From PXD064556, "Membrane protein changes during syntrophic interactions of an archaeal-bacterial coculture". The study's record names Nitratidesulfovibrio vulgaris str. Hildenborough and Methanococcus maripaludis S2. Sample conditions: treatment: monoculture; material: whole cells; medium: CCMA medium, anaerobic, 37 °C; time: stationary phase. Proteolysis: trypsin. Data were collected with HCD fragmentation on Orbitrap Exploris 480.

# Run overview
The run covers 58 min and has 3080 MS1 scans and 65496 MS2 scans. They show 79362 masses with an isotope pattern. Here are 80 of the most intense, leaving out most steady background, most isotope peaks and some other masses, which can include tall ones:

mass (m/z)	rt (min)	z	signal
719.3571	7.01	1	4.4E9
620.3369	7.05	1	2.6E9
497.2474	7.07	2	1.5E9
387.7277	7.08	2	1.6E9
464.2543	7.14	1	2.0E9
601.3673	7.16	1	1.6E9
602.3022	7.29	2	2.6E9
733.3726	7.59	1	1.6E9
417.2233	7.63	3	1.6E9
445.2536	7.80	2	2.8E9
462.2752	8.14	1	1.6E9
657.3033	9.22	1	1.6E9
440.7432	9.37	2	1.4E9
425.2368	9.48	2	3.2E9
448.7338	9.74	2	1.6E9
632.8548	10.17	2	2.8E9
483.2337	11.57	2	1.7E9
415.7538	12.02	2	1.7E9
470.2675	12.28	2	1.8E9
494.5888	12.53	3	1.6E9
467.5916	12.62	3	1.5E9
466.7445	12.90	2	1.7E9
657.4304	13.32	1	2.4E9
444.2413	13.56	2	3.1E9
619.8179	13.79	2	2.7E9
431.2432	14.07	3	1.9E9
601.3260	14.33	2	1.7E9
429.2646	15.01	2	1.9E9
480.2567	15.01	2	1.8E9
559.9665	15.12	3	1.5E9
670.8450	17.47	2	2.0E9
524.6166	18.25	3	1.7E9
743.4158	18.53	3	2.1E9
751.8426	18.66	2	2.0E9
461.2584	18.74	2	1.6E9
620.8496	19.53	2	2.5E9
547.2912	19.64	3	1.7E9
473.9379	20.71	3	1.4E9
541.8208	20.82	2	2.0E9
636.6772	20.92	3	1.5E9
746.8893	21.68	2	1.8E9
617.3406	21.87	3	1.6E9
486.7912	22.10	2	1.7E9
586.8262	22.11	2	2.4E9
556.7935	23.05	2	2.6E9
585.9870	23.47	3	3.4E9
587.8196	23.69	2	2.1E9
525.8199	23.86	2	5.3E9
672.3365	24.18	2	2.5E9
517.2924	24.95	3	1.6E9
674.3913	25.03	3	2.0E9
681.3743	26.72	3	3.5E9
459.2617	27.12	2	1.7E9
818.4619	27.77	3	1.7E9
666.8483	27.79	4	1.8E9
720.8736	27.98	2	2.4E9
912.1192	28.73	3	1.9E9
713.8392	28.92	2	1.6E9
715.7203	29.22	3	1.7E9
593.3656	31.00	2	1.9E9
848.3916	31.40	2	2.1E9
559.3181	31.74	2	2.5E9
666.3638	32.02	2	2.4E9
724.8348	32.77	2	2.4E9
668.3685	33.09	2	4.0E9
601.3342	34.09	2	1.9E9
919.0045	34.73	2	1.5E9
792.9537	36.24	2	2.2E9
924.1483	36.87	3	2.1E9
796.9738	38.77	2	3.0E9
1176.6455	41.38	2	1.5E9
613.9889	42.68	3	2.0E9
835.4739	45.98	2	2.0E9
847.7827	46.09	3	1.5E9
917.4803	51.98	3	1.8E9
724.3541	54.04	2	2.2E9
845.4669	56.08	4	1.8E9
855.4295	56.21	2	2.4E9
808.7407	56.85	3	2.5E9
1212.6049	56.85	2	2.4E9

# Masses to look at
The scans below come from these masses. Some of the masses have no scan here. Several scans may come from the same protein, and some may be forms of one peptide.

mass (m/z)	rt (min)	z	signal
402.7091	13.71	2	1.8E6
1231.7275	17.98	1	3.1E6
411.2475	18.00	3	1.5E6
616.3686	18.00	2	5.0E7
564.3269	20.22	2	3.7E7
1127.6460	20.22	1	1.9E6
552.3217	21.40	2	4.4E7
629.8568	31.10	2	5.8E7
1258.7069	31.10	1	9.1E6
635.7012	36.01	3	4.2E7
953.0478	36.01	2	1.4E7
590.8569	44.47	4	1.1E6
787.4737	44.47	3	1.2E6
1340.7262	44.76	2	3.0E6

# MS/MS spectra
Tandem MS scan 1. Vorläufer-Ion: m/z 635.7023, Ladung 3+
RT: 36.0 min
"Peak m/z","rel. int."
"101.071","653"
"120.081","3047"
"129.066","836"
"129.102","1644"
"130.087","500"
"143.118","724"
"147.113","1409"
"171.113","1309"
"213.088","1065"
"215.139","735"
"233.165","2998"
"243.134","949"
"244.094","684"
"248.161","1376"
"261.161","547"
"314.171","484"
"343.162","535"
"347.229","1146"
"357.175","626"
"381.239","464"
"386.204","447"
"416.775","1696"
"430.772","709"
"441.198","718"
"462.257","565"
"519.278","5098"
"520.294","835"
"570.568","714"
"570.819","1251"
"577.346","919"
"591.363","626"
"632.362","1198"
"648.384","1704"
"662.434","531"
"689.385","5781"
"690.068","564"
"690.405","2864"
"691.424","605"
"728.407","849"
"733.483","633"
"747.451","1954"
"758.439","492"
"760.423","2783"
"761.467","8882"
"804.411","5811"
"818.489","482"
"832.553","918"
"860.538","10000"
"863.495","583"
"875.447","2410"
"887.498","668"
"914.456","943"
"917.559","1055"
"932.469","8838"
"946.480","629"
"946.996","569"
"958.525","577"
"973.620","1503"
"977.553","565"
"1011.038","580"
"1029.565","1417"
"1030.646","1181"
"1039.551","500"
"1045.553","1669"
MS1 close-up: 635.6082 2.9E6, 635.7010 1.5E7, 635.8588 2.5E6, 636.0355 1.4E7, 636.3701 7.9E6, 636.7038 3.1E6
Interpreted peaks: 147.113: y1 | 248.161: y2 | 347.229: y3 | 462.257: y4 | 519.278: y5 | 632.362: y6 | 689.385: y7 | 804.411: y8 | 875.447: y9 | 932.469: y10 | 1045.553: y11 | 171.113: b2 | 577.346: b6 | 761.467: b8 | 381.239: b8 2+ | 860.538: b9 | 430.772: b9 2+ | 973.620: b10 | 1030.646: b11 | 129.102: y1-H2O | 130.087: y1-NH3 | 914.456: y10-H2O | 887.498: y19-H2O 2+ | 143.118: a2 | 101.071: internal-GA-CO | 129.066: internal-GA | 244.094: internal-GAD | 343.162: internal-DGLG | 357.175: internal-LGAD
Suggested sequence: IGVIHGLAVLGADGLGDVTK
Confidence in the match: 0.98
Source protein: Archaeal Lon protease (lon, Q6LY07)

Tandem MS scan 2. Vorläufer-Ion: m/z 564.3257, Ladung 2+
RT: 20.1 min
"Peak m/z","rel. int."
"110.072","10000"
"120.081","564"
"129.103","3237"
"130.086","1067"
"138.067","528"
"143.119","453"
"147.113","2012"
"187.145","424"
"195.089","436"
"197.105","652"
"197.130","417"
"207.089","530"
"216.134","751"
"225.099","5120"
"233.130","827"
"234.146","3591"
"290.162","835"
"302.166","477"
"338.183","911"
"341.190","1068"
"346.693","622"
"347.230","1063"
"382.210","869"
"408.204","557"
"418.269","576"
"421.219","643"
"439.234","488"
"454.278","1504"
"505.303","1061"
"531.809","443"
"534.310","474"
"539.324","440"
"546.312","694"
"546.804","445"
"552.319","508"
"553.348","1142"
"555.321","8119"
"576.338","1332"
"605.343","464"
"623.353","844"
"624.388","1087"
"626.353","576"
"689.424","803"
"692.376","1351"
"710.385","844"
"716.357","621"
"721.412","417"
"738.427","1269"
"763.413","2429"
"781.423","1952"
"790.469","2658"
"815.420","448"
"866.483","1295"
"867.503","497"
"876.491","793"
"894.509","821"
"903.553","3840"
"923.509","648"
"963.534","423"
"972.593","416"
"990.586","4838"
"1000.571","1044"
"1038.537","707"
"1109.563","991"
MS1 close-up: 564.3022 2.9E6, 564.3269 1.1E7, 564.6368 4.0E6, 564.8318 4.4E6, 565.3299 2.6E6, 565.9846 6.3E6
Interpreted peaks: 147.113: y1 | 234.146: y2 | 347.230: y3 | 418.269: y4 | 505.303: y5 | 576.338: y6 | 689.424: y7 | 790.469: y8 | 903.553: y9 | 990.586: y10 | 225.099: b2 | 338.183: b3 | 439.234: b4 | 552.319: b5 | 623.353: b6 | 710.385: b7 | 781.423: b8 | 894.509: b9 | 129.103: y1-H2O | 130.086: y1-NH3 | 216.134: y2-H2O | 207.089: b2-H2O | 421.219: b4-H2O | 534.310: b5-H2O | 605.343: b6-H2O | 692.376: b7-H2O | 346.693: b7-H2O 2+ | 763.413: b8-H2O | 382.210: b8-H2O 2+ | 876.491: b9-H2O | 963.534: b10-H2O | 197.105: a2 | 555.321: precursor-H2O 2+ | 110.072: immonium H
Suggested sequence: HSITLASALSK
Confidence in the match: 0.99
Source protein: Archaeal Lon protease (lon, Q6LY07)

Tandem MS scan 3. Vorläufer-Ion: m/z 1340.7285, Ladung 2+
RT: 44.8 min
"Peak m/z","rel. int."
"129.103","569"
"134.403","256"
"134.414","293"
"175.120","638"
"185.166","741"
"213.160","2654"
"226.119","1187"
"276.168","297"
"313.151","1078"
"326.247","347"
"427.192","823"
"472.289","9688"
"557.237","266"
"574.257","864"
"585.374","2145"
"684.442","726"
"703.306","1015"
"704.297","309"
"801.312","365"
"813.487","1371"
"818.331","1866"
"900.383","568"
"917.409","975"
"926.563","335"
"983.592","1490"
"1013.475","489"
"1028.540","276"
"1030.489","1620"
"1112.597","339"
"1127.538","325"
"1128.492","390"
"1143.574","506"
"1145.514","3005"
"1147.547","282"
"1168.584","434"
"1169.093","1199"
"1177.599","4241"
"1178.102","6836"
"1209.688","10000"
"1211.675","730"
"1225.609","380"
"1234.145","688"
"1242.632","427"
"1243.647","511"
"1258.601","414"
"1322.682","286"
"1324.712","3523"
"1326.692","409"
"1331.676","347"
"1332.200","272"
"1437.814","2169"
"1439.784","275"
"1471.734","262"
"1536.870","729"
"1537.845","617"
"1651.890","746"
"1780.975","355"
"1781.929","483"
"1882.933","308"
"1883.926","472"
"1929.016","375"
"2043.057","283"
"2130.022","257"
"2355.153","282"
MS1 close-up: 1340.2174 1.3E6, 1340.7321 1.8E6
Interpreted peaks: 175.120: y1 | 276.168: y2 | 472.289: y4 | 585.374: y5 | 684.442: y6 | 813.487: y7 | 926.563: y8 | 983.592: y9 | 1209.688: y11 | 1324.712: y12 | 1437.814: y13 | 1536.870: y14 | 1651.890: y15 | 1177.599: y21 2+ | 1234.145: y22 2+ | 213.160: b2 | 326.247: b3 | 1028.540: b9 | 1143.574: b10 | 1242.632: b11 | 1168.584: y21-H2O 2+ | 1169.093: y21-NH3 2+ | 1225.609: b11-NH3 | 185.166: a2 | 226.119: internal-PQ | 313.151: internal-PQS | 427.192: internal-PQSN | 703.306: internal-PQSNFE | 1178.102: y21 2+ 13C
Suggested sequence: VIIPQSNFEDVIDPEGIEVIPVTR as its M+1 isotope
Confidence in the match: 0.99
Source protein: Archaeal Lon protease (lon, Q6LY07)

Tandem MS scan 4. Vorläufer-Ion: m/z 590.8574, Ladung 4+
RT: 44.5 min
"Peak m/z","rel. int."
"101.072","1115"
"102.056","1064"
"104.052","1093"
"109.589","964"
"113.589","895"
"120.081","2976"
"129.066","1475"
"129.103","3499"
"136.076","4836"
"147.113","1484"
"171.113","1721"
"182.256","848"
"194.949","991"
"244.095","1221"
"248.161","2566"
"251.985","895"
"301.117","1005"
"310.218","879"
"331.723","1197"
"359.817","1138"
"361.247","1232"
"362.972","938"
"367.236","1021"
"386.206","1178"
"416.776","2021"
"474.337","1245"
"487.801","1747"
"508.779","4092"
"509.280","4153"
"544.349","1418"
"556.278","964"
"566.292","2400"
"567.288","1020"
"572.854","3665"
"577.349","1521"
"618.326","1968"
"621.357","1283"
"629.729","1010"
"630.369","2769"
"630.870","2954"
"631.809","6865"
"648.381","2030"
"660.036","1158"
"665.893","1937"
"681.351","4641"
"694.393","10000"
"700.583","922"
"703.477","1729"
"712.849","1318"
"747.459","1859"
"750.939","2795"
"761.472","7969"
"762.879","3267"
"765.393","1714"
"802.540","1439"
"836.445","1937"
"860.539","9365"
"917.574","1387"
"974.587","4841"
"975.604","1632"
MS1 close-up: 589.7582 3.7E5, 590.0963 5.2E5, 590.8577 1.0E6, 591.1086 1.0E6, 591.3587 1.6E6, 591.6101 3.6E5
Against scan 1, the neutral mass is about 455.32 Da heavier. Shared peaks include scan 1's b2, b6, b8, b9, y1 and y2. Shifted by that mass: that scan's y3 to 802.540 (y7 here), y4 to 917.574 (y8 here), y5 to 974.587 (y9 here).
Interpreted peaks: 147.113: y1 | 248.161: y2 | 361.247: y3 | 474.337: y4 | 703.477: y6 | 802.540: y7 | 917.574: y8 | 974.587: y9 | 487.801: y9 2+ | 544.349: y10 2+ | 572.854: y11 2+ | 630.369: y12 2+ | 665.893: y13 2+ | 694.393: y14 2+ | 750.939: y15 2+ | 171.113: b2 | 577.349: b6 | 761.472: b8 | 860.539: b9 | 129.103: y1-H2O | 621.357: y12-H2O 2+ | 101.072: internal-GA-CO | 129.066: internal-GA | 244.095: internal-GAD | 301.117: internal-GADG | 630.870: y12 2+ 13C
Suggested sequence: IGVIHGLAVLGADGLGDVTKIITK
Confidence in the match: 0.99
Source protein: Archaeal Lon protease (lon, Q6LY07)

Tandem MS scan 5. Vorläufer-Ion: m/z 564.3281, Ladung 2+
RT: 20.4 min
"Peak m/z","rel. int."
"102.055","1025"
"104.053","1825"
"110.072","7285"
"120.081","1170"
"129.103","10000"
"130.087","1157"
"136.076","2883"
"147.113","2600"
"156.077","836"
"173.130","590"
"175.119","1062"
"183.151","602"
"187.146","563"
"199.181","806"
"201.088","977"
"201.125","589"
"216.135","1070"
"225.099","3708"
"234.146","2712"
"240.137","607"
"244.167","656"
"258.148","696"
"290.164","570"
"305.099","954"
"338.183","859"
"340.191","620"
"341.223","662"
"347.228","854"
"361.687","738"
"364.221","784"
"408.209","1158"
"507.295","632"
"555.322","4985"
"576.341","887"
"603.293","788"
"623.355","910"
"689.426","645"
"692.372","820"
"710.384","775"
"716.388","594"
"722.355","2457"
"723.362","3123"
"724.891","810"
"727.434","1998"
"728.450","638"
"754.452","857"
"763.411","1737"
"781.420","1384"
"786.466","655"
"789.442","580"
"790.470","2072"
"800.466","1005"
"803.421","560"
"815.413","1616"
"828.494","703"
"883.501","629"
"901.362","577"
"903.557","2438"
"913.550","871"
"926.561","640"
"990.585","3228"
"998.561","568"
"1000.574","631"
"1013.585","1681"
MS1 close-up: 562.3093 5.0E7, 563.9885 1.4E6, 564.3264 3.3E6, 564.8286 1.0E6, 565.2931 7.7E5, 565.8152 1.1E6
Same precursor as scan 2 and at about the same time. The peaks in common include that scan's y1, y2, y3, y6, y7, y8, y9 and y10.
Interpreted peaks: 147.113: y1 | 234.146: y2 | 347.228: y3 | 576.341: y6 | 689.426: y7 | 790.470: y8 | 903.557: y9 | 990.585: y10 | 225.099: b2 | 338.183: b3 | 623.355: b6 | 710.384: b7 | 781.420: b8 | 129.103: y1-H2O | 130.087: y1-NH3 | 216.135: y2-H2O | 692.372: b7-H2O | 763.411: b8-H2O | 555.322: precursor-H2O 2+ | 173.130: internal-SI-CO | 201.125: internal-SI | 110.072: immonium H
Suggested sequence: HSITLASALSK
Confidence in the match: 0.99
Source protein: Archaeal Lon protease (lon, Q6LY07)

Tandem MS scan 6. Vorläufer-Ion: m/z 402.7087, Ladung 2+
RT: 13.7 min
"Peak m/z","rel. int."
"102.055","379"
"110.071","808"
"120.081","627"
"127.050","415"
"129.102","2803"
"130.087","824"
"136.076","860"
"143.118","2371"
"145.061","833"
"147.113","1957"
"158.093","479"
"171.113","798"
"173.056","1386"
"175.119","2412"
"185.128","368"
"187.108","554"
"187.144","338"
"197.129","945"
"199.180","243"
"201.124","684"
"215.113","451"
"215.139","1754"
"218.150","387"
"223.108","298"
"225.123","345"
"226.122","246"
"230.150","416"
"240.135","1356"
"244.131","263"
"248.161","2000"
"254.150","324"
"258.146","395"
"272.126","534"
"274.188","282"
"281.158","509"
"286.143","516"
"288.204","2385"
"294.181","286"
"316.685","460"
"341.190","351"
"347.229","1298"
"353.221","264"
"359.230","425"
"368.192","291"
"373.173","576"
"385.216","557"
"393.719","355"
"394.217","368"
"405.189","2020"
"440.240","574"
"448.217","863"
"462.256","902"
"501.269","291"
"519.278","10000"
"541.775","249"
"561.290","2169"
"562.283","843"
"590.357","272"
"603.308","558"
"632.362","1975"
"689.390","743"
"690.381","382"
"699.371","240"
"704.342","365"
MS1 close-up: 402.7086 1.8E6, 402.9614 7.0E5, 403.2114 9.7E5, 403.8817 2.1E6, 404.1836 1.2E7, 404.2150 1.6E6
Against scan 1, this peptide measures about 1100.68 Da lighter. Shared peaks include scan 1's y1, y2, y3, y4, y5, y6 and y7.
Interpreted peaks: 147.113: y1 | 248.161: y2 | 347.229: y3 | 462.256: y4 | 519.278: y5 | 632.362: y6 | 316.685: y6 2+ | 689.390: y7 | 173.056: b2 | 286.143: b3 | 129.102: y1-H2O | 130.087: y1-NH3 | 230.150: y2-H2O | 501.269: y5-H2O | 145.061: a2 | 258.146: a3 | 272.126: internal-GDV | 373.173: internal-GDVT
Suggested sequence: DGLGDVTK
Confidence in the match: 0.99
Source protein: Archaeal Lon protease (lon, Q6LY07)

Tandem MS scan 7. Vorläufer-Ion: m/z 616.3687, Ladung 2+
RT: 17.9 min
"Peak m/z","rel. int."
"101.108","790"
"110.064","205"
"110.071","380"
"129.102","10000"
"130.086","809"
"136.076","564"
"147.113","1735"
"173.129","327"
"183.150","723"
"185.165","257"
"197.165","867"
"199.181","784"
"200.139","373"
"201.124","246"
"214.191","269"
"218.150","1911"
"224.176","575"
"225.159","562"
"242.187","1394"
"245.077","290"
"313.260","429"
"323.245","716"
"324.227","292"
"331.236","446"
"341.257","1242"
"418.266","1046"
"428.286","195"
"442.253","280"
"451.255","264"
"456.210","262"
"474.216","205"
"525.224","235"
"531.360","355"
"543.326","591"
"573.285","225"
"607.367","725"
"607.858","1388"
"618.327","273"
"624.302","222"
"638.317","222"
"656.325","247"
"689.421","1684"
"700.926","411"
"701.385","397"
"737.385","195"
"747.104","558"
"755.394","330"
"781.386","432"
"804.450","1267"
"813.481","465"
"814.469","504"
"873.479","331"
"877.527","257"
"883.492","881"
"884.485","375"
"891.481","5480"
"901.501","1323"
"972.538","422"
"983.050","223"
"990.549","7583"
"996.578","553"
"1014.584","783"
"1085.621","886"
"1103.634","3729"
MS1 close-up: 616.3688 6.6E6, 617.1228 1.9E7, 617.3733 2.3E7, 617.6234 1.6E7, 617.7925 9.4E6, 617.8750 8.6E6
Interpreted peaks: 147.113: y1 | 218.150: y2 | 331.236: y3 | 418.266: y4 | 689.421: y7 | 804.450: y8 | 891.481: y9 | 990.549: y10 | 1103.634: y11 | 242.187: b2 | 341.257: b3 | 428.286: b4 | 701.385: b7 | 814.469: b8 | 901.501: b9 | 451.255: b9 2+ | 1014.584: b10 | 1085.621: b11 | 129.102: y1-H2O | 130.086: y1-NH3 | 200.139: y2-H2O | 201.124: y2-NH3 | 972.538: y10-H2O | 224.176: b2-H2O | 225.159: b2-NH3 | 323.245: b3-H2O | 324.227: b3-NH3 | 883.492: b9-H2O | 442.253: b9-H2O 2+ | 996.578: b10-H2O | 101.108: a1 | 214.191: a2 | 313.260: a3 | 607.367: precursor-H2O 2+ | 607.858: precursor-NH3 2+
Suggested sequence: KLVSDGTLSIAK
Confidence in the match: 0.99
Source protein: Archaeal Lon protease (lon, Q6LY07)

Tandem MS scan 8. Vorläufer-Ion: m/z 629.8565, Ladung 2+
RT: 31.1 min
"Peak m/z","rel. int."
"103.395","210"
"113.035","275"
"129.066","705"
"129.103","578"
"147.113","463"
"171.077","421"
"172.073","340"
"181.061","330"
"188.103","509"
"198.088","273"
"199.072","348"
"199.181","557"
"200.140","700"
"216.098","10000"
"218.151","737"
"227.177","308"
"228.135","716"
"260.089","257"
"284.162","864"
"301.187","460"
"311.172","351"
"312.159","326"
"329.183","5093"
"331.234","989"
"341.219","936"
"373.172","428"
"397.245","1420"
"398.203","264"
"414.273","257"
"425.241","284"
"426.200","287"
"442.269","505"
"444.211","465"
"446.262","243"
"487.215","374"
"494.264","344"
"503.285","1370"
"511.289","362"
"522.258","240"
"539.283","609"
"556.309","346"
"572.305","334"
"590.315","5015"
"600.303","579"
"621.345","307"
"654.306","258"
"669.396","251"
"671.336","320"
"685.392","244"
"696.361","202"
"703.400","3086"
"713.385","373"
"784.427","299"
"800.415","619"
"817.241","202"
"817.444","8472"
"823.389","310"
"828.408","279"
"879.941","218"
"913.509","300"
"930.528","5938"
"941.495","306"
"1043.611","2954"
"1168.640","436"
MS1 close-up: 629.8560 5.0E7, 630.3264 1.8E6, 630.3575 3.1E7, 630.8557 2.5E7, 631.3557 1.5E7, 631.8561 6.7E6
Interpreted peaks: 147.113: y1 | 218.151: y2 | 331.234: y3 | 446.262: y4 | 503.285: y5 | 590.315: y6 | 703.400: y7 | 817.444: y8 | 930.528: y9 | 1043.611: y10 | 216.098: b2 | 329.183: b3 | 442.269: b4 | 556.309: b5 | 669.396: b6 | 129.103: y1-H2O | 200.140: y2-H2O | 572.305: y6-H2O | 685.392: y7-H2O | 800.415: y8-NH3 | 913.509: y9-NH3 | 198.088: b2-H2O | 199.072: b2-NH3 | 311.172: b3-H2O | 312.159: b3-NH3 | 425.241: b4-NH3 | 539.283: b5-NH3 | 188.103: a2 | 301.187: a3 | 414.273: a4 | 621.345: precursor-NH3 2+ | 199.181: internal-LL-CO | 227.177: internal-LL | 228.135: internal-NL | 260.089: internal-SGD | 341.219: internal-NLL | 373.172: internal-ISGD
Suggested sequence: TNLLNISGDLAK
Confidence in the match: 0.99
Source protein: Archaeal Lon protease (lon, Q6LY07)

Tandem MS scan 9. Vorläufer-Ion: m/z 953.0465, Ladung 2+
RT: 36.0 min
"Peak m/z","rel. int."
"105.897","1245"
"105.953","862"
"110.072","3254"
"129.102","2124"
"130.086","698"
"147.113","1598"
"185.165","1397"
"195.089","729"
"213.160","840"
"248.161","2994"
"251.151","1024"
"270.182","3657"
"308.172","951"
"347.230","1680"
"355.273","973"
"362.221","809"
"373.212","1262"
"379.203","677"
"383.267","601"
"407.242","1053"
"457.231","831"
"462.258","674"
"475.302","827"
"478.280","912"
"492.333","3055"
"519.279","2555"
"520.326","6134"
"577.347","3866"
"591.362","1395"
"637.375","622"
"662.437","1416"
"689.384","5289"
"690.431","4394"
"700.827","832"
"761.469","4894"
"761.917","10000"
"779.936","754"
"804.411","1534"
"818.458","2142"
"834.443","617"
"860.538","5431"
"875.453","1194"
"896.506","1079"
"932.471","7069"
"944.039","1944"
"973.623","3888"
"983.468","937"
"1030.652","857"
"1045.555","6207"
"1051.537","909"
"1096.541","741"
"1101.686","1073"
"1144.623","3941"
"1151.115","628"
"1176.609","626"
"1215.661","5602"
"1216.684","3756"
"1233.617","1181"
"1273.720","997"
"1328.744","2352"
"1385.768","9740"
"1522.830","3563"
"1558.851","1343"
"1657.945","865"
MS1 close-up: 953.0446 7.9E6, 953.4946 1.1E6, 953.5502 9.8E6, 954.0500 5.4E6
The same neutral mass as scan 1, at another charge and at about the same time. Shared peaks include scan 1's y3, y4, y5, y7, y8, y9, y10 and y11.
Interpreted peaks: 147.113: y1 | 248.161: y2 | 347.230: y3 | 462.258: y4 | 519.279: y5 | 689.384: y7 | 804.411: y8 | 875.453: y9 | 932.471: y10 | 1045.555: y11 | 1144.623: y12 | 1215.661: y13 | 1328.744: y14 | 1385.768: y15 | 1522.830: y16 | 761.917: y16 2+ | 818.458: y17 2+ | 896.506: y19 2+ | 270.182: b3 | 383.267: b4 | 520.326: b5 | 577.347: b6 | 690.431: b7 | 761.469: b8 | 860.538: b9 | 973.623: b10 | 1030.652: b11 | 1101.686: b12 | 1273.720: b14 | 637.375: b14 2+ | 1558.851: b17 | 779.936: b17 2+ | 1657.945: b18 | 129.102: y1-H2O | 130.086: y1-NH3 | 355.273: a4 | 492.333: a5 | 662.437: a7 | 944.039: precursor-H2O 2+ | 185.165: internal-VI-CO | 195.089: internal-HG | 213.160: internal-VI | 251.151: internal-IH | 308.172: internal-IHG | 407.242: internal-GVIH | 110.072: immonium H
Suggested sequence: IGVIHGLAVLGADGLGDVTK
Confidence in the match: 0.99
Source protein: Archaeal Lon protease (lon, Q6LY07)

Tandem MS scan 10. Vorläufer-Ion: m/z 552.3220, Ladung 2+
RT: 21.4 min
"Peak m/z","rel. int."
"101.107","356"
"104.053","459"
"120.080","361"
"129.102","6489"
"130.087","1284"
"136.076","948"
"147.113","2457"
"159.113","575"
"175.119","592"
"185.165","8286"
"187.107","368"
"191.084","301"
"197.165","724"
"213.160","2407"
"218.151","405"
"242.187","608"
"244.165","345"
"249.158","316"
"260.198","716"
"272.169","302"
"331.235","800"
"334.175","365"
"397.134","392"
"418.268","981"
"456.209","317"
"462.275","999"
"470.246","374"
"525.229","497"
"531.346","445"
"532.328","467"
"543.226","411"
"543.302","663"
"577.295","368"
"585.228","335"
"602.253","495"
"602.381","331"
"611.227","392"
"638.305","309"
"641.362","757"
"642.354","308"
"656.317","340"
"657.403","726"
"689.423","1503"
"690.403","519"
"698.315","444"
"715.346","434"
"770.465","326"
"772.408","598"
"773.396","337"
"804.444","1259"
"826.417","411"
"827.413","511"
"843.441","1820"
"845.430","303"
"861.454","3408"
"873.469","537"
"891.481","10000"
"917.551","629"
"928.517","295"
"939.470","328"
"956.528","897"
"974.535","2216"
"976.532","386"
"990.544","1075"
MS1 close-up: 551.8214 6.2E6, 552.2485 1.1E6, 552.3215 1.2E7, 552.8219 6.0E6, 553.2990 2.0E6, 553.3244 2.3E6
Compared with scan 7, the neutral mass is about 128.09 Da lighter. Shared peaks include that scan's y1, y2, y3, y4, y7, y8, y9 and y10. Moved by the same mass: that scan's b3 to 213.160 (b2 here), b9 to 773.396 (b8 here).
Interpreted peaks: 147.113: y1 | 218.151: y2 | 331.235: y3 | 418.268: y4 | 531.346: y5 | 689.423: y7 | 804.444: y8 | 891.481: y9 | 990.544: y10 | 213.160: b2 | 773.396: b8 | 129.102: y1-H2O | 130.087: y1-NH3 | 873.469: y9-H2O | 185.165: a2 | 159.113: internal-VS-CO | 187.107: internal-VS | 101.107: immonium K
Suggested sequence: LVSDGTLSIAK
Confidence in the match: 0.99
Source protein: Archaeal Lon protease (lon, Q6LY07)

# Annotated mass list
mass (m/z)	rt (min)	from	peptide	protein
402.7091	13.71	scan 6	DGLGDVTK	lon
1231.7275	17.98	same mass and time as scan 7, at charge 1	KLVSDGTLSIAK	lon
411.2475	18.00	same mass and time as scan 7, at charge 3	KLVSDGTLSIAK	lon
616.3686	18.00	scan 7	KLVSDGTLSIAK	lon
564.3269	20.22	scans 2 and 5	HSITLASALSK	lon
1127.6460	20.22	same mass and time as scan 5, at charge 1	HSITLASALSK	lon
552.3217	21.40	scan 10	LVSDGTLSIAK	lon
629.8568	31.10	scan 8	TNLLNISGDLAK	lon
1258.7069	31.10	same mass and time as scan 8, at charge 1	TNLLNISGDLAK	lon
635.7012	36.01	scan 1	IGVIHGLAVLGADGLGDVTK	lon
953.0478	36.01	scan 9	IGVIHGLAVLGADGLGDVTK	lon
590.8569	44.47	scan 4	IGVIHGLAVLGADGLGDVTKIITK	lon
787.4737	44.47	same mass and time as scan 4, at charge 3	IGVIHGLAVLGADGLGDVTKIITK	lon
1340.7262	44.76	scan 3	VIIPQSNFEDVIDPEGIEVIPVTR as its M+1 isotope	lon

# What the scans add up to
- Scans 1, 2, 3, 4, 5, 6, 7, 8, 9 and 10: 8 peptides of Archaeal Lon protease (lon, Q6LY07). These scans cover residues 502-525, 534-568 and 655-678 of its 692 residues.